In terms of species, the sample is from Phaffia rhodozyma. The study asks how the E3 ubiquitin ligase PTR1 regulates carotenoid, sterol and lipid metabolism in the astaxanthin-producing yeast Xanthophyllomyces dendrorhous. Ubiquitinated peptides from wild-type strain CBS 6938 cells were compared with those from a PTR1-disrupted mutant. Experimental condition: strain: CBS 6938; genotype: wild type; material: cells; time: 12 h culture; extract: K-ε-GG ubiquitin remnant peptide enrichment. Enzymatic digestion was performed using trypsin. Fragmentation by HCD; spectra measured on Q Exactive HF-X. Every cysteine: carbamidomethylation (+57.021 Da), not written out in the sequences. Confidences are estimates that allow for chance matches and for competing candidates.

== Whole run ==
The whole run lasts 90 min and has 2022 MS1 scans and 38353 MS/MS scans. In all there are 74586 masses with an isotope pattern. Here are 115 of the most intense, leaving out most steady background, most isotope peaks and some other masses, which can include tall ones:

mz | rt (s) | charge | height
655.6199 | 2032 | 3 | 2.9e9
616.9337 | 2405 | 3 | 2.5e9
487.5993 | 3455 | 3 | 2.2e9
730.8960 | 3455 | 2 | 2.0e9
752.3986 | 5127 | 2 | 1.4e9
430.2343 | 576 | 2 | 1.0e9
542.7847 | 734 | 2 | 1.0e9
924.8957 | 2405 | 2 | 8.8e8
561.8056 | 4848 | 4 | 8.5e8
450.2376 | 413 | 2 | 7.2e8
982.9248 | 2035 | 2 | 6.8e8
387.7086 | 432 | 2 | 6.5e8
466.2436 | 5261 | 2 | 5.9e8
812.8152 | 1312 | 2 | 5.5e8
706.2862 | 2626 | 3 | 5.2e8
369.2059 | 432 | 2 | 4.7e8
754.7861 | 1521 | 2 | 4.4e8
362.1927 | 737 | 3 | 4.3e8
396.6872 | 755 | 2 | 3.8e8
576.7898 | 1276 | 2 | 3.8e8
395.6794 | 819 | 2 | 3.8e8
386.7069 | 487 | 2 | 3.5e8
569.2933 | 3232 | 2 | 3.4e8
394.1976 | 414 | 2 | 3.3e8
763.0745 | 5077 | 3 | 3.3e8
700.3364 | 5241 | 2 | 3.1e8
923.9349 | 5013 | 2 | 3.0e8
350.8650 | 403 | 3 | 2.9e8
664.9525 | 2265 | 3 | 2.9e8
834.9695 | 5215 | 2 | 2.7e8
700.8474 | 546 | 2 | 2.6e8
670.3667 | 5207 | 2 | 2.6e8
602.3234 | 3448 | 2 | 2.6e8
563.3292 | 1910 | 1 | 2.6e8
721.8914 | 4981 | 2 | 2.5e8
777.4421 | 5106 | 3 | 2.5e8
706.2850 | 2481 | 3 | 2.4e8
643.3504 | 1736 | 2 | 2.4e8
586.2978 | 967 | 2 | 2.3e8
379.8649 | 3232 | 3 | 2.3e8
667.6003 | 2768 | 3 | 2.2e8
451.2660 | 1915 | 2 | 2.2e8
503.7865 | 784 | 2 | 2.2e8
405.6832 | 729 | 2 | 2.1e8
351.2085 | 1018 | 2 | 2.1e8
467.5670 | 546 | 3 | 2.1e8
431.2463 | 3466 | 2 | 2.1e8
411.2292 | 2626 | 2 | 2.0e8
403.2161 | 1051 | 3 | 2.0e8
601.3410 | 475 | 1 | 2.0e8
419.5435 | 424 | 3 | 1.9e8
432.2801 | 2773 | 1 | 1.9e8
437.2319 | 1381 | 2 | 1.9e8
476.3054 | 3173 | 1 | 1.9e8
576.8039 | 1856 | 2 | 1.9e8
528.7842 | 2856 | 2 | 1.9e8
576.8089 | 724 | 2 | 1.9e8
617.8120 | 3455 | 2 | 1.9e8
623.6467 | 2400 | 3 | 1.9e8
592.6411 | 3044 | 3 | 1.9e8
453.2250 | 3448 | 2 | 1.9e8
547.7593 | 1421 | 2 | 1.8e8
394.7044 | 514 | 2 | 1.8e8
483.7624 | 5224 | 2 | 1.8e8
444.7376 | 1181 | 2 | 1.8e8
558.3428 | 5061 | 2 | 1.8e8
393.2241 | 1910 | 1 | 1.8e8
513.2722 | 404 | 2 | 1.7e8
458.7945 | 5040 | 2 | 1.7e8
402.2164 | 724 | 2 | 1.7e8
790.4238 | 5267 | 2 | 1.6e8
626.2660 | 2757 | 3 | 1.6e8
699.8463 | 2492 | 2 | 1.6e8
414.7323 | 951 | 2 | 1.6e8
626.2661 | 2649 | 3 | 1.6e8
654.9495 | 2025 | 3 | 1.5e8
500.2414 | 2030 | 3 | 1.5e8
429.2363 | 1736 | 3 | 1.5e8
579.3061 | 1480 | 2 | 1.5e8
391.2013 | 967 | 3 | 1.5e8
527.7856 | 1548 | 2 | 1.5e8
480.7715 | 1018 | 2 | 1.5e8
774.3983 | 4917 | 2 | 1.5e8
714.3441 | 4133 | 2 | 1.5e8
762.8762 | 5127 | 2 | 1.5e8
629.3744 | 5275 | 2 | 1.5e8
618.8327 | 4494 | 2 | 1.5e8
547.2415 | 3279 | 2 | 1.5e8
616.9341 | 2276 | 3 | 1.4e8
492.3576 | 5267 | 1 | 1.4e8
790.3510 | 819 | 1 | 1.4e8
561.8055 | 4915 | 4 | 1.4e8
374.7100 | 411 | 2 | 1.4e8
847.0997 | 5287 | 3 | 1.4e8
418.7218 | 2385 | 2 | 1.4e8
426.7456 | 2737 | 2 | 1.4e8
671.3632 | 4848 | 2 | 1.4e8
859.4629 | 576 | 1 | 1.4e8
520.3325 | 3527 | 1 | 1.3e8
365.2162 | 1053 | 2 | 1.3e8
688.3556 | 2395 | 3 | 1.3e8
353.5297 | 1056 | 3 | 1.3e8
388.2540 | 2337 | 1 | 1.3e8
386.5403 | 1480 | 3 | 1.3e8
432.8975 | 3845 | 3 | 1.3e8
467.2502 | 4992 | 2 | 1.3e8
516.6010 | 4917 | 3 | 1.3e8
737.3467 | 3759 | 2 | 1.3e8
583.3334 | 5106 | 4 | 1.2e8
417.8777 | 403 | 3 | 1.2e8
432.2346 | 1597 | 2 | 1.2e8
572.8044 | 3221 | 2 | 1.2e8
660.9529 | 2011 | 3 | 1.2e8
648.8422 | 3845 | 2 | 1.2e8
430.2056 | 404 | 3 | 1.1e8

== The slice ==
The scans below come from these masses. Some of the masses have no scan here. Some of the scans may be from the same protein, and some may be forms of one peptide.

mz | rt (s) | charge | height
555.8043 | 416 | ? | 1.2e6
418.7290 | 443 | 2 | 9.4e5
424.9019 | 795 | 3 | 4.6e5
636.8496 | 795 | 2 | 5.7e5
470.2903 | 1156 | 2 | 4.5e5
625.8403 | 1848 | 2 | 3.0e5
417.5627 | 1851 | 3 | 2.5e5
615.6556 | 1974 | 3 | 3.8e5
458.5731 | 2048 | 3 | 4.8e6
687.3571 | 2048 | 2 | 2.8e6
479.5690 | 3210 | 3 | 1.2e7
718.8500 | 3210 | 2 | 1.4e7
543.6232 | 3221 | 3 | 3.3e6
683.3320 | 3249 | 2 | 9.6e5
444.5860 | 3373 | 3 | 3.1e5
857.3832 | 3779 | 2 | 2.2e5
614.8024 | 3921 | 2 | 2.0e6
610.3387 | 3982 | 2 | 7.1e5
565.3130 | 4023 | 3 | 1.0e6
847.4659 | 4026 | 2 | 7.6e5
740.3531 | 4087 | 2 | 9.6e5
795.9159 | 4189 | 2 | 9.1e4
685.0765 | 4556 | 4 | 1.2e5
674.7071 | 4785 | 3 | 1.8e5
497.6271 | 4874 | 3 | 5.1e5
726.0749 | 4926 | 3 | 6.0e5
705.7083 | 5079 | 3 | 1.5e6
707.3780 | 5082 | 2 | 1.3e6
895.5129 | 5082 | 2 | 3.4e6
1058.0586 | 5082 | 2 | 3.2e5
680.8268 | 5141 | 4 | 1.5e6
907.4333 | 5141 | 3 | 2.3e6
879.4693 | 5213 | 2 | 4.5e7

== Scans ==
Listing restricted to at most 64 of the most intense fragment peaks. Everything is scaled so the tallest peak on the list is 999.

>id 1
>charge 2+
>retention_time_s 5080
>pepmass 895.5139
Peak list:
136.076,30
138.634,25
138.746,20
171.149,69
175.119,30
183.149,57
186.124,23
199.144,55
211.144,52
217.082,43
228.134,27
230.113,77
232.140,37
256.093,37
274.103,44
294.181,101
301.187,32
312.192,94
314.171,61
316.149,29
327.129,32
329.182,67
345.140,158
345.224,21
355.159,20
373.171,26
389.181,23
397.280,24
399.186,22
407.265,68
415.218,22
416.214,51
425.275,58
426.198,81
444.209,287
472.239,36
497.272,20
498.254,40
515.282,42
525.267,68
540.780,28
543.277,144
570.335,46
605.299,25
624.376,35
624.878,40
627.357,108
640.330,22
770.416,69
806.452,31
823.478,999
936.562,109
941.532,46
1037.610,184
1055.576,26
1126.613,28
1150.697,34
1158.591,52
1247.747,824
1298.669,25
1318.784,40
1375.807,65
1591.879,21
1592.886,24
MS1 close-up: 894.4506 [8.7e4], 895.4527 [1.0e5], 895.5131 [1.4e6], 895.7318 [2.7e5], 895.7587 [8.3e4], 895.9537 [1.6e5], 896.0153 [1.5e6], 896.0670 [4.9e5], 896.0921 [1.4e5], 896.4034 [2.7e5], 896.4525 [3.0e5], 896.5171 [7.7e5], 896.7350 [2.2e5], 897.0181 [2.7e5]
Ranked matches: {"VVDTGAPITIPVGPGALGR": "99%"}
Protein: ATP synthase subunit beta (A0A0F7ST58, Phaffia rhodozyma)
Fragment assignments: {"a(2)+": 171.149, "y(1)+": 175.119, "PI-CO internal": 183.149, "b(2)+": 199.144, "PI internal": 211.144, "DT internal": 217.082, "TGA internal": 230.113, "y(2)+": 232.140, "DTG-H2O internal": 256.093, "DTG internal": 274.103, "PIT-H2O internal": 294.181, "PIT internal": 312.192, "b(3)+": 314.171, "VDT internal": 316.149, "DTGA internal": 345.140, "y(3)+": 345.224, "VDTG internal": 373.171, "b(4)+": 415.218, "PITI internal": 425.275, "b(5)+": 472.239, "a(6)+": 515.282, "b(6)-H2O+": 525.267, "b(6)+": 543.277, "y(6)+": 570.335, "y(13)++": 624.376, "y(13)++ isotope": 624.878, "y(7)+": 627.357, "b(7)+": 640.330, "y(9)-NH3+": 806.452, "y(9)+": 823.478, "y(10)+": 936.562, "y(11)+": 1037.610, "y(12)+": 1150.697, "y(13)+": 1247.747, "y(14)+": 1318.784, "y(15)+": 1375.807, "y(17)+": 1591.879, "y(17)+ isotope": 1592.886}

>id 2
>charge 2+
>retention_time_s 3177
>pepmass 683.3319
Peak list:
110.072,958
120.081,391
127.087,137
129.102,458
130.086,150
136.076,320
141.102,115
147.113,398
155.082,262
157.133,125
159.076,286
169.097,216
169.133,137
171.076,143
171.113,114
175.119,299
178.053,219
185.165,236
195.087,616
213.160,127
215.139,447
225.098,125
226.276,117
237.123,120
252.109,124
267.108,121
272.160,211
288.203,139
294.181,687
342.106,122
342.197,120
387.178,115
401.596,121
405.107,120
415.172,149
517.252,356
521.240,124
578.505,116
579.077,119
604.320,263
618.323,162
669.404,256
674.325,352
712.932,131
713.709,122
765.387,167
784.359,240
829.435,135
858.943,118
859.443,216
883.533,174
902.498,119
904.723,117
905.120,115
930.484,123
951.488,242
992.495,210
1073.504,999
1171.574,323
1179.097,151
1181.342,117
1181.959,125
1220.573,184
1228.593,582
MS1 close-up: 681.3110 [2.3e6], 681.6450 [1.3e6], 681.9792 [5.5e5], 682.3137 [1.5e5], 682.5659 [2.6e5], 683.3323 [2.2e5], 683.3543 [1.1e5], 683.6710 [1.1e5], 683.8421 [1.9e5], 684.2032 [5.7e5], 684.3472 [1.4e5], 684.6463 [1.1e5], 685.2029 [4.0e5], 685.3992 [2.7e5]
Ranked matches: {"HGGYSVFTGVGER": "99%"}
Protein: ATP synthase subunit beta (A0A0F7ST58, Phaffia rhodozyma)
Fragment assignments: {"imm(H)": 110.072, "imm(F)": 120.081, "imm(Y)": 136.076, "y(1)+": 175.119, "b(2)+": 195.087, "b(3)+": 252.109, "a(4)+": 387.178, "b(4)+": 415.172, "y(6)+": 618.323, "parent-H2O++": 674.325, "y(7)+": 765.387, "y(9)+": 951.488, "y(11)+": 1171.574, "y(12)+": 1228.593}

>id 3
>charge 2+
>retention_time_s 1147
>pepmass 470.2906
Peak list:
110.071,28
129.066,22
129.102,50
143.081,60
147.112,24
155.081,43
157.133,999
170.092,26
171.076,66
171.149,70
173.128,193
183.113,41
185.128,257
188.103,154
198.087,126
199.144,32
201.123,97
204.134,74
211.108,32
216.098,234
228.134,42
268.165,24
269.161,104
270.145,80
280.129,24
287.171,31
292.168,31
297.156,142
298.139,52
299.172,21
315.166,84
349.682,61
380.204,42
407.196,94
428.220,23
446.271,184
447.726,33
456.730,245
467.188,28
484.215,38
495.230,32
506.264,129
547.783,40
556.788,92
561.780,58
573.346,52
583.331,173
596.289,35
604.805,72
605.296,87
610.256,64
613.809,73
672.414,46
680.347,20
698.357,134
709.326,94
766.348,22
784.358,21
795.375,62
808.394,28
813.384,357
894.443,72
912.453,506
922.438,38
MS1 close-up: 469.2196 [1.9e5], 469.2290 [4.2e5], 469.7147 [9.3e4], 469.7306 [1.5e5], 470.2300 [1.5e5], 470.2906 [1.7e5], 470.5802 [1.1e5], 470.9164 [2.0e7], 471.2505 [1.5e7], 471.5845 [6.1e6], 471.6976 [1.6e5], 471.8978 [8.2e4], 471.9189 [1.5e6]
Ranked matches: {"GPIVGVK[+114.0429]R": "90%"}
Protein: ATP synthase subunit beta (A0A0F7ST58, Phaffia rhodozyma)
Fragment assignments: {"b(2)+": 155.081, "b(3)+": 268.165, "y(4)+": 573.346, "y(5)+": 672.414}

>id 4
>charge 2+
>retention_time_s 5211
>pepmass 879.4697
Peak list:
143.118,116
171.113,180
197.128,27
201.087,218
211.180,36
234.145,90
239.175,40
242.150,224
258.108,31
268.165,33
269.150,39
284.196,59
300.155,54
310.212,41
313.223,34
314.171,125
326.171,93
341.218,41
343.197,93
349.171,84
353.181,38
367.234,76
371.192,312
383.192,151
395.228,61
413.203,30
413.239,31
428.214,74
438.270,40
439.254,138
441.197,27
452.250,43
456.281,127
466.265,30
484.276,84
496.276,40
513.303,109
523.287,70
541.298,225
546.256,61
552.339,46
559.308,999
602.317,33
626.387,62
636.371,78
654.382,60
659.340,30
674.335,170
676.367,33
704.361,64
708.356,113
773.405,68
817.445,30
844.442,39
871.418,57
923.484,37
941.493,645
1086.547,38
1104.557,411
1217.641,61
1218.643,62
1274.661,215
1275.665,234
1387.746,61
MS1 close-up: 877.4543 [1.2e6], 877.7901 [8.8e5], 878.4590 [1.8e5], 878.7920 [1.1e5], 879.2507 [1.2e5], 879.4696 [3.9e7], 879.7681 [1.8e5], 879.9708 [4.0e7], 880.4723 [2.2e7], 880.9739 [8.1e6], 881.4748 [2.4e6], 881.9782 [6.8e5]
Ranked matches: {"GIAELGIYPAVDPLDSK": "99%"}
Protein: ATP synthase subunit beta (A0A0F7ST58, Phaffia rhodozyma)
Fragment assignments: {"a(2)+": 143.118, "b(2)+": 171.113, "AE internal": 201.087, "y(2)+": 234.145, "b(3)+": 242.150, "PAV internal": 268.165, "LGI internal": 284.196, "ELG internal": 300.155, "IAE internal": 314.171, "DPL internal": 326.171, "a(4)+": 343.197, "y(3)+": 349.171, "b(4)-H2O+": 353.181, "b(4)+": 371.192, "PAVD internal": 383.192, "PLDS internal": 413.203, "ELGI internal": 413.239, "DPLD internal": 441.197, "a(5)+": 456.281, "b(5)-H2O+": 466.265, "b(5)+": 484.276, "a(6)+": 513.303, "b(6)-H2O+": 523.287, "b(6)+": 541.298, "y(5)+": 559.308, "a(7)+": 626.387, "b(7)-H2O+": 636.371, "b(7)+": 654.382, "y(6)+": 674.335, "y(7)+": 773.405, "b(8)+": 817.445, "y(8)+": 844.442, "y(9)-H2O+": 923.484, "y(9)+": 941.493, "y(10)-H2O+": 1086.547, "y(10)+": 1104.557, "y(11)+": 1217.641, "y(11)+ isotope": 1218.643, "y(12)+": 1274.661, "y(12)+ isotope": 1275.665, "y(13)+": 1387.746}

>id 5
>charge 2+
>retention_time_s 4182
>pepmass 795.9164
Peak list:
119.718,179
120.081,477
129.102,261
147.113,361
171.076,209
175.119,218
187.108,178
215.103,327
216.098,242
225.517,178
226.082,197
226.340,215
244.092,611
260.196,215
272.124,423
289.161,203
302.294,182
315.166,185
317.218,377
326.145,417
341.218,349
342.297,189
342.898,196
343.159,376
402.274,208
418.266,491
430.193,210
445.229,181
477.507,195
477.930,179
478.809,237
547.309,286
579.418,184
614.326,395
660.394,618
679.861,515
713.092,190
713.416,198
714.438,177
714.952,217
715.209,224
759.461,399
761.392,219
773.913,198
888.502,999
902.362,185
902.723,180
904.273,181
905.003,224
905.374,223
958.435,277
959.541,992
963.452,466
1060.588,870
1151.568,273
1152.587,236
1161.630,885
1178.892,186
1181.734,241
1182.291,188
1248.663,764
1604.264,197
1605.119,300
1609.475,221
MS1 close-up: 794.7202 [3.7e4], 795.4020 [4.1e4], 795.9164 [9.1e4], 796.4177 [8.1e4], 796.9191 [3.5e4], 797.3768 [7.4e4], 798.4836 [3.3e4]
Ranked matches: {"VDQSTTAEVLETGIK": "99%"}
Protein: ATP synthase subunit beta (A0A0F7ST58, Phaffia rhodozyma)
Fragment assignments: {"y(1)-H2O+": 129.102, "y(1)+": 147.113, "a(2)+": 187.108, "b(2)+": 215.103, "QS internal": 216.098, "DQ internal": 244.092, "y(2)+": 260.196, "a(3)+": 315.166, "y(3)+": 317.218, "b(3)+": 343.159, "y(4)+": 418.266, "b(4)+": 430.193, "y(5)+": 547.309, "y(6)+": 660.394, "y(13)-H2O++": 679.861, "y(7)+": 759.461, "y(8)+": 888.502, "y(9)+": 959.541, "y(10)+": 1060.588, "y(11)+": 1161.630, "y(12)+": 1248.663}

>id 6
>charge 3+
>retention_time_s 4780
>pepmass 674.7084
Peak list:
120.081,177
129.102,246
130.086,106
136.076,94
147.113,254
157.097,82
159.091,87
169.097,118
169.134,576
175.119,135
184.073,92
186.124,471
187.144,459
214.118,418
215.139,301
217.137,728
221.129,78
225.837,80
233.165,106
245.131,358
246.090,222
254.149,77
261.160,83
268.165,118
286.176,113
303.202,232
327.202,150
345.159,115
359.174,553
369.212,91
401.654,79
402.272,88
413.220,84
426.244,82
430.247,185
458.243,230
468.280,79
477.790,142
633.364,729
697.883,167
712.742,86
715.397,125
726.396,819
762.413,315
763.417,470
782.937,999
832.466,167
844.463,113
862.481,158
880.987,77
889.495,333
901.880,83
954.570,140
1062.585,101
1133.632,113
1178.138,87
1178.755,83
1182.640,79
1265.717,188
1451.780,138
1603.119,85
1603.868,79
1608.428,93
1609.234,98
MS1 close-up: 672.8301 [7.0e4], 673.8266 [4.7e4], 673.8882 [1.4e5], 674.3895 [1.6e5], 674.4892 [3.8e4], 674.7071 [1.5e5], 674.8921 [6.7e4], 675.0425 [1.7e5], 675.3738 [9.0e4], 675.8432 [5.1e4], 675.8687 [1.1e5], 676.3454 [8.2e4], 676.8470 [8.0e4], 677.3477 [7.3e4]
Ranked matches: {"IMNVIGEPVDERGPIVGVK": "99%"}
Protein: ATP synthase subunit beta (A0A0F7ST58, Phaffia rhodozyma)
Fragment assignments: {"y(1)-H2O+": 129.102, "y(1)-NH3+": 130.086, "y(1)+": 147.113, "VG internal": 157.097, "NV-CO internal": 186.124, "NV internal": 214.118, "a(2)+": 217.137, "b(2)+": 245.131, "MN internal": 246.090, "GPI internal": 268.165, "y(3)-NH3+": 286.176, "y(3)+": 303.202, "NVI internal": 327.202, "MNV internal": 345.159, "b(3)+": 359.174, "y(4)+": 402.272, "a(4)+": 430.247, "b(4)+": 458.243, "y(9)++": 477.790, "y(12)++": 633.364, "y(13)++": 697.883, "y(14)++": 726.396, "y(15)++": 782.937, "y(16)++": 832.466, "y(17)-NH3++": 880.987, "y(17)++": 889.495, "y(9)+": 954.570, "y(12)+": 1265.717, "y(14)+": 1451.780}

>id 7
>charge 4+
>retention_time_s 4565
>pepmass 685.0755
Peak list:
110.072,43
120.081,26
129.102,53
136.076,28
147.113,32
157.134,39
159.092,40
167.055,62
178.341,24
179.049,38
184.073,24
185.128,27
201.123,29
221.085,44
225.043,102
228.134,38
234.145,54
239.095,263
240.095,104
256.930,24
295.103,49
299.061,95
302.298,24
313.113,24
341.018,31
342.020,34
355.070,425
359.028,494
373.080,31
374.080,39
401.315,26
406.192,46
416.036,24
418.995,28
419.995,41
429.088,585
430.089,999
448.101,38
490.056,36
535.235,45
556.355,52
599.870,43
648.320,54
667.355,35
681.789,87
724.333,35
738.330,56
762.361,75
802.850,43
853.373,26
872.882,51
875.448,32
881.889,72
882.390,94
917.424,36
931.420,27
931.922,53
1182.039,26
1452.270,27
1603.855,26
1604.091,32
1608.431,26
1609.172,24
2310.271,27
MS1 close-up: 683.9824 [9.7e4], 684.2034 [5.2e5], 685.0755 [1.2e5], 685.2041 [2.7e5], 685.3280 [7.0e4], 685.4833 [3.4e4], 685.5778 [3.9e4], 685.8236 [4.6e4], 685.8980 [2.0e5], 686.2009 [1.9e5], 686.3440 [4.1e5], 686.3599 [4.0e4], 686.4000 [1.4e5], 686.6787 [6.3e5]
Ranked matches: {"TREGNDLYHEM[+15.9949]IETGVINLEGDSK picked at isotope +1": "90%"}
Protein: ATP synthase subunit beta (A0A0F7ST58, Phaffia rhodozyma)
Fragment assignments: {"imm(H)": 110.072, "y(1)-H2O+": 129.102, "imm(Y)": 136.076, "y(1)+": 147.113, "y(2)+": 234.145, "y(4)+": 406.192, "y(5)+": 535.235, "y(6)+": 648.320, "b(11)++": 681.789, "b(12)++": 738.330, "y(7)+": 762.361, "b(13)++": 802.850, "b(14)++": 853.373, "b(15)-H2O++": 872.882, "y(8)+": 875.448, "b(15)++": 881.889, "b(15)++ isotope": 882.390, "b(16)++": 931.420, "b(16)++ isotope": 931.922}

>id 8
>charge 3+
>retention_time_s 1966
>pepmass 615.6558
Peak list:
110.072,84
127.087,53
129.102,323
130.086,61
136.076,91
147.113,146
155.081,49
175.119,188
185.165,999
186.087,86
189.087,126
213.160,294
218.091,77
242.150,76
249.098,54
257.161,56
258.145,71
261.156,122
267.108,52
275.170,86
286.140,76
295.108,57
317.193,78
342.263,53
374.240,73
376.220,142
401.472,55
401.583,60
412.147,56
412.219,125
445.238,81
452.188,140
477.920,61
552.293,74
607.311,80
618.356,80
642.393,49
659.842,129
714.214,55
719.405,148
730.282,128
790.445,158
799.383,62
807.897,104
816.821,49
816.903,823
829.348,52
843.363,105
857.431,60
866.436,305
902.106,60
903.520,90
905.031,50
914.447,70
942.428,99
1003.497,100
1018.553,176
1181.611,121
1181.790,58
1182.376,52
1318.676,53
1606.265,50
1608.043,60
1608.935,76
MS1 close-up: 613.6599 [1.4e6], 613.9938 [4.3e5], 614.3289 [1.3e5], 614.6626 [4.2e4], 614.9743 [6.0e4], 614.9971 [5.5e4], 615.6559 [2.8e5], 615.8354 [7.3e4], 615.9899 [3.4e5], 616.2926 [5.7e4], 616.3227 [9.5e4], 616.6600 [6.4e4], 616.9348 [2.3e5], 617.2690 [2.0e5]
Ranked matches: {"IVGQEHYDIATK[+114.0429]TQK": "99%"}
Protein: ATP synthase subunit beta (A0A0F7ST58, Phaffia rhodozyma)
Fragment assignments: {"imm(H)": 110.072, "y(1)-H2O+": 129.102, "y(1)-NH3+": 130.086, "imm(Y)": 136.076, "y(1)+": 147.113, "a(2)+": 185.165, "GQ internal": 186.087, "b(2)+": 213.160, "EH-H2O internal": 249.098, "y(2)-H2O+": 257.161, "y(2)-NH3+": 258.145, "EH internal": 267.108, "y(2)+": 275.170, "y(3)+": 376.220, "TK[+114.0429]T internal": 445.238, "GQEH internal": 452.188, "y(4)+": 618.356, "y(10)++": 659.842, "y(5)+": 719.405, "y(6)+": 790.445, "y(13)-H2O++": 807.897, "y(13)++": 816.903, "y(14)-H2O++": 857.431, "y(14)++": 866.436, "y(7)+": 903.520, "b(8)+": 942.428, "y(8)+": 1018.553, "y(9)+": 1181.611, "y(10)+": 1318.676}

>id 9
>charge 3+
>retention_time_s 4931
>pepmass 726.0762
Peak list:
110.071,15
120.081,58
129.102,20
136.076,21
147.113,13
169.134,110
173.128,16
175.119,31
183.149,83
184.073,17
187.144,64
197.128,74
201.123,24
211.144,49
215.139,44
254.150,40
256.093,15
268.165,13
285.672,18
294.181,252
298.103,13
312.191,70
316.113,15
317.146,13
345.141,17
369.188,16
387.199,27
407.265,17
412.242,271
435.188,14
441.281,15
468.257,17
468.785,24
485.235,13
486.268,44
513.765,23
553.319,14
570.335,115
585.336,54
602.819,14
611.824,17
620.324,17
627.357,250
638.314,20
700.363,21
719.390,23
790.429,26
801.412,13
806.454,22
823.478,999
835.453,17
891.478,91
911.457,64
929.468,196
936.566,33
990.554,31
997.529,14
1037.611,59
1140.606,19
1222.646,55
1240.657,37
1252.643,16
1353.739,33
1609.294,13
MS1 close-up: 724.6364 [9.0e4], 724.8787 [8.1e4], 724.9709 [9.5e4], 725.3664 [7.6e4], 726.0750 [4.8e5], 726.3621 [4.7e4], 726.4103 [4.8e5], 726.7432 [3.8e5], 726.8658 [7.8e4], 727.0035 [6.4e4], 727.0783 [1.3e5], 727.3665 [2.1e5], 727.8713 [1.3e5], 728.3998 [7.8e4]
Relative to scan 1, the neutral mass is about 386.19 Da heavier. The peaks in common include scan 1's y(1)+, y(6)+, y(7)+, y(9)+, y(10)+ and y(11)+. Shifted by that mass: that scan's b(2)+ to 585.336 (b(5)+ here), b(3)+ to 700.363 (b(6)+ here), b(4)+ to 801.412 (b(7)+ here), b(6)+ to 929.468 (b(9)+ here).
Ranked matches: {"GSK[+114.0429]VVDTGAPITIPVGPGALGR": "99%"}
Protein: ATP synthase subunit beta (A0A0F7ST58, Phaffia rhodozyma)
Fragment assignments: {"PV-CO internal": 169.134, "y(1)+": 175.119, "PI-CO internal": 183.149, "IT-CO internal": 187.144, "PV internal": 197.128, "PI internal": 211.144, "IT internal": 215.139, "PVG internal": 254.150, "y(6)++": 285.672, "PIT-H2O internal": 294.181, "PIT internal": 312.191, "DTGA internal": 345.141, "b(3)-H2O+": 369.188, "b(3)+": 387.199, "y(9)++": 412.242, "K[+114.0429]VV internal": 441.281, "b(4)-H2O+": 468.257, "y(10)++": 468.785, "b(4)+": 486.268, "b(10)++": 513.765, "y(6)+": 570.335, "b(5)+": 585.336, "b(12)-H2O++": 611.824, "y(7)+": 627.357, "b(6)+": 700.363, "b(7)+": 801.412, "y(9)-NH3+": 806.454, "y(9)+": 823.478, "b(9)-H2O+": 911.457, "b(9)+": 929.468, "y(10)+": 936.566, "y(11)+": 1037.611, "b(12)-H2O+": 1222.646, "b(12)+": 1240.657, "b(13)+": 1353.739}

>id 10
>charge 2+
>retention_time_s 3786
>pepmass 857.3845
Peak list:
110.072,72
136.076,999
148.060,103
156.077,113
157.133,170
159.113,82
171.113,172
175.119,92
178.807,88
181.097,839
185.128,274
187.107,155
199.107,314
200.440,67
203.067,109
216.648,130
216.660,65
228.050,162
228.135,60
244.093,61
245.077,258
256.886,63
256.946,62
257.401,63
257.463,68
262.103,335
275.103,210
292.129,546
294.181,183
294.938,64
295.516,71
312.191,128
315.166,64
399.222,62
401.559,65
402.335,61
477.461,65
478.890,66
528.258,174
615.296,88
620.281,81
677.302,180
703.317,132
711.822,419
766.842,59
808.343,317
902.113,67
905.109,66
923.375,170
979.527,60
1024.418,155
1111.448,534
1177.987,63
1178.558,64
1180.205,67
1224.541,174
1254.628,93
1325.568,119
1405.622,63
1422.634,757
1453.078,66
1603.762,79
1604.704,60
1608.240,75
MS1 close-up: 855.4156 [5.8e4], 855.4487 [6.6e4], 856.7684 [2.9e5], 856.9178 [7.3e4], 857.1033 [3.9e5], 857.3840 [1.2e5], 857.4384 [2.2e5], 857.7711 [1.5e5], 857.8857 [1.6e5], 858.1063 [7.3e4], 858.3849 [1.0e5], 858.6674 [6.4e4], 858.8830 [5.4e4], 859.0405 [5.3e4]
Ranked matches: {"YQPTLSTDMGGMQER": "99%"}
Protein: ATP synthase subunit beta (A0A0F7ST58, Phaffia rhodozyma)
Fragment assignments: {"imm(Y)": 136.076, "PT-CO internal": 171.113, "y(1)+": 175.119, "PT-H2O internal": 181.097, "PT internal": 199.107, "b(2)-NH3+": 275.103, "b(2)+": 292.129, "PTL-H2O internal": 294.181, "PTL internal": 312.191, "PTLS internal": 399.222, "PTLSTD internal": 615.296, "y(5)+": 620.281, "y(6)+": 677.302, "y(13)++": 711.822, "y(14)-H2O++": 766.842, "y(7)+": 808.343, "y(8)+": 923.375, "y(9)+": 1024.418, "y(10)+": 1111.448, "y(11)+": 1224.541, "y(13)+": 1422.634}

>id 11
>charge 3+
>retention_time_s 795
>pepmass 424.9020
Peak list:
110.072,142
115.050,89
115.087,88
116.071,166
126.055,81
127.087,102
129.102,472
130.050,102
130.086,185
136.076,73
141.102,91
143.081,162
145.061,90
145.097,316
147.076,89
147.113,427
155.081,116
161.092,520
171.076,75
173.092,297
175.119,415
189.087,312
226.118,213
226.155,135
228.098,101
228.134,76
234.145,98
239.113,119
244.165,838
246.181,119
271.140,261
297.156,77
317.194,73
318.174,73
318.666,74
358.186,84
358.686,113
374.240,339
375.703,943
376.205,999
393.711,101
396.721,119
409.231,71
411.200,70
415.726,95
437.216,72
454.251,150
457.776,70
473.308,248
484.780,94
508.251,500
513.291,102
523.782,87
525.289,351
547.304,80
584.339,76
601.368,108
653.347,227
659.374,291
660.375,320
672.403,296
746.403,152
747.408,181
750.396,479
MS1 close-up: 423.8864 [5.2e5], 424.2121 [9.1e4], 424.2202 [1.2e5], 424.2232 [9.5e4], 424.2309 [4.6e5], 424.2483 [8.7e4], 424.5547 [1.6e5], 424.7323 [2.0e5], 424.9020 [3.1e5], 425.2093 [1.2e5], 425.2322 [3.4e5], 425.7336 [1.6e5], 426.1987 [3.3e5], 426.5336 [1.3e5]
Ranked matches: {"ATEGK[+114.0429]AQVGAVK": "99%"}
Protein: ATP synthase subunit beta (A0A0F7ST58, Phaffia rhodozyma)
Fragment assignments: {"y(1)-H2O+": 129.102, "y(1)-NH3+": 130.086, "a(2)+": 145.097, "y(1)+": 147.113, "b(2)-H2O+": 155.081, "b(2)+": 173.092, "y(2)+": 246.181, "y(4)+": 374.240, "y(8)++": 457.776, "y(5)+": 473.308, "y(6)-NH3+": 584.339, "y(6)+": 601.368, "y(7)+": 672.403}

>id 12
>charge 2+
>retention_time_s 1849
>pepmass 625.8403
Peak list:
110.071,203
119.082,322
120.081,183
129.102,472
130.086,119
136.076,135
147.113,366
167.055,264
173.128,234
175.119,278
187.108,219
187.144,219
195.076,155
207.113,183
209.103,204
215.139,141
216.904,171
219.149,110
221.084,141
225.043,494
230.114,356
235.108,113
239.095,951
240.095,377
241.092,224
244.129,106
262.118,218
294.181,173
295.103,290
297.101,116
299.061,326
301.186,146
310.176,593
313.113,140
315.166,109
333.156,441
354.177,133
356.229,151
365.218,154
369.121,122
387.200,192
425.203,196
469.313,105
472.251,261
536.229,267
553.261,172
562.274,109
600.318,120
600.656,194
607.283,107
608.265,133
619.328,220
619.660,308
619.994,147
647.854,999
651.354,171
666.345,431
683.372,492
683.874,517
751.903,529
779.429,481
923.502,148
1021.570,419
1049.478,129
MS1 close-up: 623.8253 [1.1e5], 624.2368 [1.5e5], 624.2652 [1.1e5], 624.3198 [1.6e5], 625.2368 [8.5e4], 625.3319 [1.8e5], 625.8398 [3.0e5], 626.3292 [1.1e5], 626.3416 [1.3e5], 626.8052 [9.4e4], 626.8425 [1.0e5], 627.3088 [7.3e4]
Ranked matches: {"TQK[+114.0429]ILQDYK": "99%"}
Protein: ATP synthase subunit beta (A0A0F7ST58, Phaffia rhodozyma)
Fragment assignments: {"y(1)-H2O+": 129.102, "y(1)-NH3+": 130.086, "imm(Y)": 136.076, "y(1)+": 147.113, "b(2)+": 230.114, "y(2)+": 310.176, "y(3)+": 425.203, "K[+114.0429]IL internal": 469.313, "b(3)+": 472.251, "y(4)+": 553.261, "y(5)+": 666.345, "y(6)+": 779.429, "b(7)-H2O+": 923.502, "y(7)+": 1021.570}

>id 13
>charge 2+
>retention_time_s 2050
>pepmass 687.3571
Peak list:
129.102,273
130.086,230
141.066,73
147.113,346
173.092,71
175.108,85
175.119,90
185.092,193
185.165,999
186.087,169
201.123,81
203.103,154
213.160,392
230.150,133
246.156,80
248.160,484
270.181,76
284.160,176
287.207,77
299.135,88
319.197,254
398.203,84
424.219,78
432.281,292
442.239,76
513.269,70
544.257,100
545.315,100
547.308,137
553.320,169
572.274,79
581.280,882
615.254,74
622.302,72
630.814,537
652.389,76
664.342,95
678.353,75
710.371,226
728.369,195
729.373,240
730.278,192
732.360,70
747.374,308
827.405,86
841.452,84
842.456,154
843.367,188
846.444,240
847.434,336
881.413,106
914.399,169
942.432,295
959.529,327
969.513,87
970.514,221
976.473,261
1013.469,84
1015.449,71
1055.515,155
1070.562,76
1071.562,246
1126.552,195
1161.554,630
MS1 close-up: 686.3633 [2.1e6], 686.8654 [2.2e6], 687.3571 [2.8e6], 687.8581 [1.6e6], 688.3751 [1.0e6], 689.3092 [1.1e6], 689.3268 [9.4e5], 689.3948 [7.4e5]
Against scan 8, this peptide measures about 471.25 Da lighter. Shared peaks include scan 8's b(2)+, b(8)+ and y(1)+. Shifted by that mass: that scan's y(5)+ to 248.160 (y(2)+ here), y(6)+ to 319.197 (y(3)+ here), y(7)+ to 432.281 (y(4)+ here), y(8)+ to 547.308 (y(5)+ here), y(9)+ to 710.371 (y(6)+ here).
Ranked matches: {"IVGQEHYDIATK": "99%"}
Protein: ATP synthase subunit beta (A0A0F7ST58, Phaffia rhodozyma)
Fragment assignments: {"y(1)-H2O+": 129.102, "y(1)-NH3+": 130.086, "y(1)+": 147.113, "AT internal": 173.092, "a(2)+": 185.165, "GQ internal": 186.087, "b(2)+": 213.160, "y(2)-H2O+": 230.150, "y(2)+": 248.160, "b(3)+": 270.181, "y(3)+": 319.197, "y(7)++": 424.219, "y(4)+": 432.281, "y(9)-NH3++": 544.257, "y(5)+": 547.308, "y(10)-H2O++": 572.274, "y(10)++": 581.280, "y(11)-NH3++": 622.302, "y(11)++": 630.814, "b(6)+": 664.342, "parent-H2O++": 678.353, "y(6)+": 710.371, "b(7)+": 827.405, "y(7)+": 847.434, "b(8)+": 942.432, "y(8)+": 976.473, "b(9)+": 1055.515, "b(10)+": 1126.552, "y(10)+": 1161.554}

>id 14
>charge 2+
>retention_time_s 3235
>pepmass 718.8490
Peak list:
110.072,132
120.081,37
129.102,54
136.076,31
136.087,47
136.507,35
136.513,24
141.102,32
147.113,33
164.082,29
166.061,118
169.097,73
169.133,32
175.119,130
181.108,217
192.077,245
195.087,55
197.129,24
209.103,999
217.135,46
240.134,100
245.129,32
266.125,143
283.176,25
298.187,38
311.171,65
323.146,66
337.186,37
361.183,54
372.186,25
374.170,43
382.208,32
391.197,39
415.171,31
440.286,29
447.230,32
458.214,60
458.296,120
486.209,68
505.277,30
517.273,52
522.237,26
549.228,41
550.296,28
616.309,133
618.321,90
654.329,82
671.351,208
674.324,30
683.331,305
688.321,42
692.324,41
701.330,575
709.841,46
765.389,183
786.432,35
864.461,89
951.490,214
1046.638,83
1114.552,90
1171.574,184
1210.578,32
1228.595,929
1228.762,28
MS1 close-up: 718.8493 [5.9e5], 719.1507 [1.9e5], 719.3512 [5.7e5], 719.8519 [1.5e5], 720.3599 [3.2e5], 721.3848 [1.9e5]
Relative to scan 2, this peptide measures about 71.03 Da heavier. Recurring here: that scan's y(1)+, y(6)+, y(7)+, y(9)+, y(11)+ and y(12)+. Shifted by that mass: that scan's b(2)+ to 266.125 (b(3)+ here), b(3)+ to 323.146 (b(4)+ here), b(4)+ to 486.209 (b(5)+ here).
Ranked matches: {"AHGGYSVFTGVGER": "99%"}
Protein: ATP synthase subunit beta (A0A0F7ST58, Phaffia rhodozyma)
Fragment assignments: {"imm(H)": 110.072, "imm(F)": 120.081, "imm(Y)": 136.076, "y(1)+": 175.119, "a(2)+": 181.108, "HG internal": 195.087, "b(2)+": 209.103, "b(3)+": 266.125, "b(4)+": 323.146, "y(3)+": 361.183, "HGGY internal": 415.171, "a(5)+": 458.214, "b(5)+": 486.209, "y(5)+": 517.273, "y(6)+": 618.321, "y(13)-H2O++": 674.324, "y(13)++": 683.331, "parent-H2O++": 709.841, "y(7)+": 765.389, "y(8)+": 864.461, "y(9)+": 951.490, "y(10)+": 1114.552, "y(11)+": 1171.574, "y(12)-H2O+": 1210.578, "y(12)+": 1228.595}

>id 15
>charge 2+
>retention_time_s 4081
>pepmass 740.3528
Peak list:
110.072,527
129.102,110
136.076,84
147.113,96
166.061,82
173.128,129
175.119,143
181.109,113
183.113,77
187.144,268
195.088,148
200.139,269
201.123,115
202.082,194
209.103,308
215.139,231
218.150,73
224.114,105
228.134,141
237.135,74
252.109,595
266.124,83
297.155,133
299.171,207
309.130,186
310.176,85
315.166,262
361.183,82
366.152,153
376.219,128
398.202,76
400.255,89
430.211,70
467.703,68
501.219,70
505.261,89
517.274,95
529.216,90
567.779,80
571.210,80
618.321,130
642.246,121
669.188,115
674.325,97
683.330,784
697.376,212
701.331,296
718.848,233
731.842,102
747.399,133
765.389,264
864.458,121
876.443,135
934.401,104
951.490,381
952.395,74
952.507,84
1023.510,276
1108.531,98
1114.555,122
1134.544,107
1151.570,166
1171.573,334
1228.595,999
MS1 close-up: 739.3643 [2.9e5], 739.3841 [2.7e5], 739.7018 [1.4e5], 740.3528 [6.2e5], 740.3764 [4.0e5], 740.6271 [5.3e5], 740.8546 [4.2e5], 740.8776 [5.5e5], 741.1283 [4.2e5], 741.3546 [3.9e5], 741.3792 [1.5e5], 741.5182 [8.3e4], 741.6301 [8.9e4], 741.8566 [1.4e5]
Compared with scan 14, this peptide measures about 43.01 Da heavier. Shared peaks include that scan's y(6)+, y(7)+, y(8)+, y(9)+, y(10)+, y(11)+, y(12)+ and y(13)++. Shifted by that mass: scan 14's b(2)+ to 252.109, b(3)+ to 309.130, b(4)+ to 366.152, b(5)+ to 529.216.
Ranked matches: {"[+43.0058]-AHGGYSVFTGVGER": "90%"}
Protein: ATP synthase subunit beta (A0A0F7ST58, Phaffia rhodozyma)
Fragment assignments: {"imm(H)": 110.072, "imm(Y)": 136.076, "y(1)+": 175.119, "HG internal": 195.088, "a(2)+": 224.114, "b(2)+": 252.109, "b(3)+": 309.130, "TGVG internal": 315.166, "y(3)+": 361.183, "b(4)+": 366.152, "a(5)+": 501.219, "y(5)+": 517.274, "b(5)+": 529.216, "y(6)+": 618.321, "y(13)-H2O++": 674.325, "y(13)++": 683.330, "parent-NH3++": 731.842, "y(7)+": 765.389, "y(8)+": 864.458, "y(9)+": 951.490, "y(10)+": 1114.555, "y(11)+": 1171.573, "y(12)+": 1228.595}

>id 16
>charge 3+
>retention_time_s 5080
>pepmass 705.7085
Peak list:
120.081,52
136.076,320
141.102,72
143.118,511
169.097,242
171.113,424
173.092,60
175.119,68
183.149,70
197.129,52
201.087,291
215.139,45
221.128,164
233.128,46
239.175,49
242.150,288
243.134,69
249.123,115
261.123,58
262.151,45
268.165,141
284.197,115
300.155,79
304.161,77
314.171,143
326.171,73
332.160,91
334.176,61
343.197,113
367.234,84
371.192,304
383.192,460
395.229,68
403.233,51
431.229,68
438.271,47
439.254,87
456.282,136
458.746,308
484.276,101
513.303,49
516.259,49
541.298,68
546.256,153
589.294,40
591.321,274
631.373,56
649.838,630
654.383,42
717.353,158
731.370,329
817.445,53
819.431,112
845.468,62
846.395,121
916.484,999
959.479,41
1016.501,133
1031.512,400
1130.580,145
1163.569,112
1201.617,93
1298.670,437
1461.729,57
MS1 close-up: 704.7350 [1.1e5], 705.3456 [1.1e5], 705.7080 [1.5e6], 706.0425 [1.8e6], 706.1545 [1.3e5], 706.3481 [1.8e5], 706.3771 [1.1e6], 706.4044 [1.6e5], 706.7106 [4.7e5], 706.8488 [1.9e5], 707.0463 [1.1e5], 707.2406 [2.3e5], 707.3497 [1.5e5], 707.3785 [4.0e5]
Relative to scan 4, the neutral mass is about 357.18 Da heavier. The peaks in common include scan 4's b(2)+, b(3)+, b(4)+, b(5)+, b(6)+, b(7)+ and b(8)+. Shifted by that mass: that scan's y(2)+ to 591.321 (y(4)+ here), y(5)+ to 916.484 (y(7)+ here), y(6)+ to 1031.512 (y(8)+ here), y(7)+ to 1130.580 (y(9)+ here), y(8)+ to 1201.617 (y(10)+ here).
Ranked matches: {"GIAELGIYPAVDPLDSK[+114.0429]SR": "99%"}
Protein: ATP synthase subunit beta (A0A0F7ST58, Phaffia rhodozyma)
Fragment assignments: {"imm(Y)": 136.076, "PA-CO internal": 141.102, "a(2)+": 143.118, "PA internal": 169.097, "b(2)+": 171.113, "AE-CO internal": 173.092, "y(1)+": 175.119, "AE internal": 201.087, "EL-CO internal": 215.139, "YP-CO internal": 233.128, "b(3)+": 242.150, "EL internal": 243.134, "YP internal": 261.123, "y(2)+": 262.151, "PAV internal": 268.165, "LGI internal": 284.197, "ELG internal": 300.155, "IAE internal": 314.171, "DPL internal": 326.171, "YPA internal": 332.160, "GIY internal": 334.176, "a(4)+": 343.197, "b(4)+": 371.192, "PAVD internal": 383.192, "GIYP internal": 431.229, "a(5)+": 456.282, "y(7)++": 458.746, "b(5)+": 484.276, "a(6)+": 513.303, "y(8)++": 516.259, "b(6)+": 541.298, "y(4)+": 591.321, "y(11)++": 649.838, "b(7)+": 654.383, "y(12)++": 731.370, "b(8)+": 817.445, "y(6)+": 819.431, "y(7)+": 916.484, "y(8)+": 1031.512, "y(9)+": 1130.580, "y(10)+": 1201.617, "y(11)+": 1298.670, "y(12)+": 1461.729}
Likely co-fragmented peptide: TFFGLEGAGLDER (2+, m/z 706.35): b(2)+ 249.123, y(2)+ 304.161, y(5)+ 589.294, y(7)+ 717.353, y(8)+ 846.395, y(9)+ 959.479, y(10)+ 1016.501, y(11)+ 1163.569

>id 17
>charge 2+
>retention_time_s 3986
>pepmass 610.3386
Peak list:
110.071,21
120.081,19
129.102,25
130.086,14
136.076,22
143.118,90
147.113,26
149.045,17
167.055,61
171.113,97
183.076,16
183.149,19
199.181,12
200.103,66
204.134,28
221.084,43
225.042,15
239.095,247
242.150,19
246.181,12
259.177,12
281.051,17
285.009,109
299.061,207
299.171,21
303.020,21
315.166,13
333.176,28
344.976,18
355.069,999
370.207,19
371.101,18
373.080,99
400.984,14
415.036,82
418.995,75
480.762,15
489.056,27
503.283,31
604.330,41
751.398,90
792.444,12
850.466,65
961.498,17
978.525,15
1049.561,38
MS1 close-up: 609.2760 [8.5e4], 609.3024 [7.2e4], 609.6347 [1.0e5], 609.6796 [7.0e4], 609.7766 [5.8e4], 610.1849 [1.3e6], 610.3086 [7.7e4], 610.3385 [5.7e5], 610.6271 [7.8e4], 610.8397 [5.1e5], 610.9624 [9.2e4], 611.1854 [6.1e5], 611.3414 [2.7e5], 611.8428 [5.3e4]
Ranked matches: {"AVAQVFTGIEGK": "99%"}
Protein: ATP synthase subunit beta (A0A0F7ST58, Phaffia rhodozyma)
Fragment assignments: {"imm(F)": 120.081, "y(1)-H2O+": 129.102, "y(1)-NH3+": 130.086, "a(2)+": 143.118, "y(1)+": 147.113, "b(2)+": 171.113, "y(2)+": 204.134, "b(3)+": 242.150, "VAQ internal": 299.171, "y(3)-H2O+": 315.166, "y(3)+": 333.176, "b(4)+": 370.207, "y(9)-H2O++": 480.762, "y(5)+": 503.283, "y(6)+": 604.330, "y(7)+": 751.398, "y(8)+": 850.466, "y(9)-NH3+": 961.498, "y(9)+": 978.525, "y(10)+": 1049.561}

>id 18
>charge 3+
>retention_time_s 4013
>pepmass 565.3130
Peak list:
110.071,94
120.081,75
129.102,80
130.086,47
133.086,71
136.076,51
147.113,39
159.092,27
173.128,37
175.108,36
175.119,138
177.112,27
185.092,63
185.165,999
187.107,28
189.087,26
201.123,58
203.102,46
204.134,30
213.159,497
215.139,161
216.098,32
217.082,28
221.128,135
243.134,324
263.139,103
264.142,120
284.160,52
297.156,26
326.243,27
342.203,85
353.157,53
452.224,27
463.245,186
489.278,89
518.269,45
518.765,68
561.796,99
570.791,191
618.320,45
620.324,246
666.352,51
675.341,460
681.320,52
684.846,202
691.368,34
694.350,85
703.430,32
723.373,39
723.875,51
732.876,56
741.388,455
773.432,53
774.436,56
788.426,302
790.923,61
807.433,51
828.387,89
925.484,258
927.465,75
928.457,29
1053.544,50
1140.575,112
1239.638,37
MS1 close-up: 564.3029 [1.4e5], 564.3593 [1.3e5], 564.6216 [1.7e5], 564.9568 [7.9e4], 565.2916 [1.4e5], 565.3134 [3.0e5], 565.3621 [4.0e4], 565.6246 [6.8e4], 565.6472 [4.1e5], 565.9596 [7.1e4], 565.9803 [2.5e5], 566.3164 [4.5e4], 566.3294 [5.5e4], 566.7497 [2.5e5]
Ranked matches: {"LVLEVSQHLGENTVR": "99%"}
Protein: ATP synthase subunit beta (A0A0F7ST58, Phaffia rhodozyma)
Fragment assignments: {"imm(H)": 110.071, "TV-CO internal": 173.128, "y(1)+": 175.119, "a(2)+": 185.165, "VS internal": 187.107, "TV internal": 201.123, "b(2)+": 213.159, "LE-CO internal": 215.139, "SQ internal": 216.098, "LE internal": 243.134, "b(3)+": 326.243, "VLE internal": 342.203, "SQH internal": 353.157, "VSQH internal": 452.224, "y(8)++": 463.245, "y(4)+": 489.278, "y(9)-H2O++": 518.269, "y(9)-NH3++": 518.765, "y(10)++": 570.791, "y(5)+": 618.320, "y(11)++": 620.324, "y(6)+": 675.341, "y(12)++": 684.846, "y(13)-NH3++": 732.876, "y(13)++": 741.388, "y(7)+": 788.426, "y(14)++": 790.923, "y(8)+": 925.484, "y(9)+": 1053.544, "y(10)+": 1140.575, "y(11)+": 1239.638}

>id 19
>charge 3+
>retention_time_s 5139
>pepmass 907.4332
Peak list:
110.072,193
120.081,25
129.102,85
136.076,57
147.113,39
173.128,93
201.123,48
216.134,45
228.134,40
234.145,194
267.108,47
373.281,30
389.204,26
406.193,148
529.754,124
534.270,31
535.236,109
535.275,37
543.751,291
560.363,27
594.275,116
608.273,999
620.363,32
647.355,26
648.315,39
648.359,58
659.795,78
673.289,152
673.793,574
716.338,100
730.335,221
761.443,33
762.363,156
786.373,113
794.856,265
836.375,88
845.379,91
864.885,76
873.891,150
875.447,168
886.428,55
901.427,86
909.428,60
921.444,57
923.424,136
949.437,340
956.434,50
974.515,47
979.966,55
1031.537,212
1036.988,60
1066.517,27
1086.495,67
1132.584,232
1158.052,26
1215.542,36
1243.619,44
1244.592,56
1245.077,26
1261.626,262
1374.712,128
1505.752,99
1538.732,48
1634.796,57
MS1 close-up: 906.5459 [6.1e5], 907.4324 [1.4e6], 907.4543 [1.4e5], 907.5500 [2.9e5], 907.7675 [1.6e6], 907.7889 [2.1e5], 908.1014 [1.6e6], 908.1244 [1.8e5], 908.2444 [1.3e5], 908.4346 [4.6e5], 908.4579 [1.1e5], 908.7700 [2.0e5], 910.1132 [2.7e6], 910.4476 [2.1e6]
Ranked matches: {"TREGNDLYHEMIETGVINLEGDSK": "99%"}
Protein: ATP synthase subunit beta (A0A0F7ST58, Phaffia rhodozyma)
Fragment assignments: {"imm(H)": 110.072, "y(1)-H2O+": 129.102, "imm(Y)": 136.076, "y(1)+": 147.113, "y(2)-H2O+": 216.134, "IN internal": 228.134, "y(2)+": 234.145, "HE internal": 267.108, "y(4)+": 406.193, "y(5)+": 535.236, "b(9)++": 543.751, "b(10)++": 608.273, "y(6)+": 648.315, "b(6)+": 673.289, "b(11)++": 673.793, "b(12)++": 730.335, "y(7)+": 762.363, "b(7)+": 786.373, "b(13)++": 794.856, "b(14)-H2O++": 836.375, "b(14)++": 845.379, "b(15)-H2O++": 864.885, "b(15)++": 873.891, "y(8)+": 875.447, "y(16)++": 886.428, "parent-H2O+++": 901.427, "a(8)+": 921.444, "b(16)++": 923.424, "b(8)+": 949.437, "y(9)+": 974.515, "b(17)++": 979.966, "y(10)+": 1031.537, "b(18)++": 1036.988, "b(9)+": 1086.495, "y(11)+": 1132.584, "b(20)++": 1158.052, "b(10)+": 1215.542, "y(12)-H2O+": 1243.619, "y(12)-NH3+": 1244.592, "y(12)+": 1261.626, "y(13)+": 1374.712, "y(14)+": 1505.752, "y(15)+": 1634.796}

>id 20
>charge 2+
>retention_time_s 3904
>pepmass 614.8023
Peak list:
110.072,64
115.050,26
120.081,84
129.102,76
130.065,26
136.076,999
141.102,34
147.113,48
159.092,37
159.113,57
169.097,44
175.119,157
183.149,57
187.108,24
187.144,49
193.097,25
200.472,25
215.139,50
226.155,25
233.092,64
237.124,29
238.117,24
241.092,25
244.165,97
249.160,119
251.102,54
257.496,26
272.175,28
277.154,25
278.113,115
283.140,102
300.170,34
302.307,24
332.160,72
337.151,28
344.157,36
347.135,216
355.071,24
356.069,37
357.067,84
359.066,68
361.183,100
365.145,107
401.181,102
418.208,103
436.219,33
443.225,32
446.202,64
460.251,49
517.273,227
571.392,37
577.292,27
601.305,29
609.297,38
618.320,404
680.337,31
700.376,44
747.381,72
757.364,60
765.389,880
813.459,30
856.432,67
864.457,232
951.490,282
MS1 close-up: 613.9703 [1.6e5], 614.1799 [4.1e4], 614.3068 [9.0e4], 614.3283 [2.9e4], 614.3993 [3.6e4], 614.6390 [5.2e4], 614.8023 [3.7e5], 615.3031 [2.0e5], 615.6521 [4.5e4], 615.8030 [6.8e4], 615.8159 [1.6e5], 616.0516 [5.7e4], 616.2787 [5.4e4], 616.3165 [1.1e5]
Against scan 2, the neutral mass is about 137.06 Da lighter. Recurring here: scan 2's y(1)+, y(6)+, y(7)+ and y(9)+. Moved by the same mass: that scan's b(3)+ to 115.050 (b(2)+ here), b(4)+ to 278.113 (b(3)+ here).
Ranked matches: {"GGYSVFTGVGER": "99%"}
Protein: ATP synthase subunit beta (A0A0F7ST58, Phaffia rhodozyma)
Fragment assignments: {"b(2)+": 115.050, "imm(F)": 120.081, "imm(Y)": 136.076, "SV-CO internal": 159.113, "SV-H2O internal": 169.097, "y(1)+": 175.119, "SV internal": 187.108, "YS-H2O internal": 233.092, "YS internal": 251.102, "b(3)+": 278.113, "a(4)+": 337.151, "y(3)-NH3+": 344.157, "b(4)-H2O+": 347.135, "y(3)+": 361.183, "b(4)+": 365.145, "y(4)-NH3+": 443.225, "b(5)-H2O+": 446.202, "y(4)+": 460.251, "y(5)+": 517.273, "y(6)+": 618.320, "y(7)-H2O+": 747.381, "y(7)+": 765.389, "y(8)+": 864.457, "y(9)+": 951.490}

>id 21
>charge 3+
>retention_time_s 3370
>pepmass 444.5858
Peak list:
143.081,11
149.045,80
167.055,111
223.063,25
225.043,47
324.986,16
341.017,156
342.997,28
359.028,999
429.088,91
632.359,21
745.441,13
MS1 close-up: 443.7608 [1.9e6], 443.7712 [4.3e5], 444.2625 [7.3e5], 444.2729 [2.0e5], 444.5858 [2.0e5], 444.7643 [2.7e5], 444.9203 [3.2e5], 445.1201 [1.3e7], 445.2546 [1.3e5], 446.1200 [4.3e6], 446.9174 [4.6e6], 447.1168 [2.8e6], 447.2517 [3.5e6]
Ranked matches: {"GGKIGLFGGAGVGK[+114.0429]": "50%", "GGK[+114.0429]IGLFGGAGVGK": "10%"}
The doubt is over which residue is modified.
Protein: ATP synthase subunit beta (A0A0F7ST58, Phaffia rhodozyma), if the peptide is right
Fragment assignments for the first candidate: nothing assigned

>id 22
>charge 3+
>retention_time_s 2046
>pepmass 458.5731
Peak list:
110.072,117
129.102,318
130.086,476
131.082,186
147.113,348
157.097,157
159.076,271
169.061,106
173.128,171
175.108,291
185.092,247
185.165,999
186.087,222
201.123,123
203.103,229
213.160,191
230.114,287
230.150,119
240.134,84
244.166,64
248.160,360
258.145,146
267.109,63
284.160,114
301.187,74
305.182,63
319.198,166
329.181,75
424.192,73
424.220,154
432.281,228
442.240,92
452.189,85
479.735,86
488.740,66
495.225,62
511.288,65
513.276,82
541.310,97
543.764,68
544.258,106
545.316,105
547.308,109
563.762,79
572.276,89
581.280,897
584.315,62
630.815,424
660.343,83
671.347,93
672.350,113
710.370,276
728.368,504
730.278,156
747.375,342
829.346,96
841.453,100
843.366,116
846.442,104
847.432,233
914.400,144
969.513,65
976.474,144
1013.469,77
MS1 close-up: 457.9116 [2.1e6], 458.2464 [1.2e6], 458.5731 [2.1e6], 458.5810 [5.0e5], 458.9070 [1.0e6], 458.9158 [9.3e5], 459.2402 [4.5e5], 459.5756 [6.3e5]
The same neutral mass as scan 13, in a different charge state and at about the same time. The peaks in common include that scan's y(4)+, y(5)+, y(6)+, y(7)+, y(7)++, y(8)+, y(10)++ and y(11)++.
Ranked matches: {"IVGQEHYDIATK": "99%"}
Protein: ATP synthase subunit beta (A0A0F7ST58, Phaffia rhodozyma)
Fragment assignments: {"imm(H)": 110.072, "y(1)-H2O+": 129.102, "y(1)-NH3+": 130.086, "y(1)+": 147.113, "VG internal": 157.097, "a(2)+": 185.165, "GQ internal": 186.087, "b(2)+": 213.160, "y(2)-H2O+": 230.150, "y(2)+": 248.160, "EH internal": 267.109, "y(3)-H2O+": 301.187, "y(3)+": 319.198, "y(7)++": 424.220, "y(4)+": 432.281, "GQEH internal": 452.189, "y(8)-H2O++": 479.735, "y(8)++": 488.740, "y(9)-H2O++": 543.764, "y(9)-NH3++": 544.258, "y(5)+": 547.308, "y(10)-H2O++": 572.276, "y(10)++": 581.280, "y(11)++": 630.815, "y(6)+": 710.370, "y(7)+": 847.432, "y(8)+": 976.474}
Likely co-fragmented peptide: TTVTGAIGSAAHASK (3+, m/z 457.91): b(2)+ 203.103, y(3)+ 305.182, y(4)+ 442.240, y(5)+ 513.276, y(6)+ 584.315, y(7)+ 671.347, y(8)+ 728.368, y(9)+ 841.453, y(11)+ 969.513

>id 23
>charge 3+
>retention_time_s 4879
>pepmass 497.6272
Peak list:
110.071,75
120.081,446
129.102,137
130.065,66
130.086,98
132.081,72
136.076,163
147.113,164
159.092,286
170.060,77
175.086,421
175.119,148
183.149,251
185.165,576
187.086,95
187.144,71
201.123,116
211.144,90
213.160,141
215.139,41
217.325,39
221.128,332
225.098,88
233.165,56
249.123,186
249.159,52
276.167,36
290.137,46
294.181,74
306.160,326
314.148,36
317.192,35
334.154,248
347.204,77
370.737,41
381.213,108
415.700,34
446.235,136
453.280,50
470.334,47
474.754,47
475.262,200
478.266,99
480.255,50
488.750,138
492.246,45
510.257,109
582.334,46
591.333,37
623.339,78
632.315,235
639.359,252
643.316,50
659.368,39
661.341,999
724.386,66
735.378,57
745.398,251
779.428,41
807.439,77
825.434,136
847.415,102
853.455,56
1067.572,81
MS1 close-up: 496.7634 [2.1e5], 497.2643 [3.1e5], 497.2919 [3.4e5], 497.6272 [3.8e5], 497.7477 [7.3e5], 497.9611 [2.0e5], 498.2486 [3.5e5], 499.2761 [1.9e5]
Ranked matches: {"LVPLK[+114.0429]TTLESFK picked at isotope +1": "99%"}
Protein: ATP synthase subunit beta (A0A0F7ST58, Phaffia rhodozyma)
Fragment assignments: {"imm(F)": 120.081, "y(1)-H2O+": 129.102, "y(1)-NH3+": 130.086, "y(1)+": 147.113, "a(2)+": 185.165, "b(2)+": 213.160, "y(2)+": 294.181, "y(3)+": 381.213, "PLK[+114.0429] internal": 453.280, "y(4)-H2O+": 492.246, "y(4)+": 510.257, "y(5)+": 623.339, "y(10)++": 639.359, "y(6)+": 724.386, "y(7)+": 825.434, "y(8)+": 1067.572}

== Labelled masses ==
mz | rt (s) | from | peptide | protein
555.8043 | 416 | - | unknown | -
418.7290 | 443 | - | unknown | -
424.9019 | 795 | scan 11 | ATEGK[+114.0429]AQVGAVK | ATP synthase subunit beta (A0A0F7ST58)
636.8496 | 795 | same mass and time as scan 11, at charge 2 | ATEGK[+114.0429]AQVGAVK | ATP synthase subunit beta (A0A0F7ST58)
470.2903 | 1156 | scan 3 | GPIVGVK[+114.0429]R | ATP synthase subunit beta (A0A0F7ST58)
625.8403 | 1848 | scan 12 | TQK[+114.0429]ILQDYK | ATP synthase subunit beta (A0A0F7ST58)
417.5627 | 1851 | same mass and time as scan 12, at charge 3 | TQK[+114.0429]ILQDYK | ATP synthase subunit beta (A0A0F7ST58)
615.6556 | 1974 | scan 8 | IVGQEHYDIATK[+114.0429]TQK | ATP synthase subunit beta (A0A0F7ST58)
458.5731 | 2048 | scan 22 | IVGQEHYDIATK | ATP synthase subunit beta (A0A0F7ST58)
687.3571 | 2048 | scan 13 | IVGQEHYDIATK | ATP synthase subunit beta (A0A0F7ST58)
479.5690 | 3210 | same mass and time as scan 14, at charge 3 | AHGGYSVFTGVGER | ATP synthase subunit beta (A0A0F7ST58)
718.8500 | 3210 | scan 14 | AHGGYSVFTGVGER | ATP synthase subunit beta (A0A0F7ST58)
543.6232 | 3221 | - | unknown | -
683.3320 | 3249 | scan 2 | HGGYSVFTGVGER | ATP synthase subunit beta (A0A0F7ST58)
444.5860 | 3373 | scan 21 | GGKIGLFGGAGVGK[+114.0429] (uncertain) | ATP synthase subunit beta (A0A0F7ST58), if the peptide is right
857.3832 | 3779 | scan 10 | YQPTLSTDMGGMQER | ATP synthase subunit beta (A0A0F7ST58)
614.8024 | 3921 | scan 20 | GGYSVFTGVGER | ATP synthase subunit beta (A0A0F7ST58)
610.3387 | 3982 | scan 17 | AVAQVFTGIEGK | ATP synthase subunit beta (A0A0F7ST58)
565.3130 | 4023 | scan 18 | LVLEVSQHLGENTVR | ATP synthase subunit beta (A0A0F7ST58)
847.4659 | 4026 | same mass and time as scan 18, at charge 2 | LVLEVSQHLGENTVR | ATP synthase subunit beta (A0A0F7ST58)
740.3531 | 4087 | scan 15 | [+43.0058]-AHGGYSVFTGVGER | ATP synthase subunit beta (A0A0F7ST58)
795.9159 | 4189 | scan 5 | VDQSTTAEVLETGIK | ATP synthase subunit beta (A0A0F7ST58)
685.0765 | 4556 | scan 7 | TREGNDLYHEM[+15.9949]IETGVINLEGDSK picked at isotope +1 | ATP synthase subunit beta (A0A0F7ST58)
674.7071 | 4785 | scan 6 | IMNVIGEPVDERGPIVGVK | ATP synthase subunit beta (A0A0F7ST58)
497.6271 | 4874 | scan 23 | LVPLK[+114.0429]TTLESFK picked at isotope +1 | ATP synthase subunit beta (A0A0F7ST58)
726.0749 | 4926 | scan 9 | GSK[+114.0429]VVDTGAPITIPVGPGALGR | ATP synthase subunit beta (A0A0F7ST58)
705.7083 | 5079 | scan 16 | GIAELGIYPAVDPLDSK[+114.0429]SR | ATP synthase subunit beta (A0A0F7ST58)
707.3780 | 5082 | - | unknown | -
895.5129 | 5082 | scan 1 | VVDTGAPITIPVGPGALGR | ATP synthase subunit beta (A0A0F7ST58)
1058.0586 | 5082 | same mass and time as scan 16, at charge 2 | GIAELGIYPAVDPLDSK[+114.0429]SR | ATP synthase subunit beta (A0A0F7ST58)
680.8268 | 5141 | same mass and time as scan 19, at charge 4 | TREGNDLYHEMIETGVINLEGDSK | ATP synthase subunit beta (A0A0F7ST58)
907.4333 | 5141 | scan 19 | TREGNDLYHEMIETGVINLEGDSK | ATP synthase subunit beta (A0A0F7ST58)
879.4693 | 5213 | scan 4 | GIAELGIYPAVDPLDSK | ATP synthase subunit beta (A0A0F7ST58)

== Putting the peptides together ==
- Scans 1, 2, 3, 4, 5, 6, 7, 8, 9, 10, 11, 12, 13, 14, 15, 16, 17, 18, 19, 20, 22 and 23: 19 peptides of ATP synthase subunit beta (A0A0F7ST58, Phaffia rhodozyma). These scans cover residues 62-73, 106-120, 133-174, 185-199, 237-274, 341-355, 398-416, 422-442 and 479-502 of its 539 residues. Scan 21 may belong here too.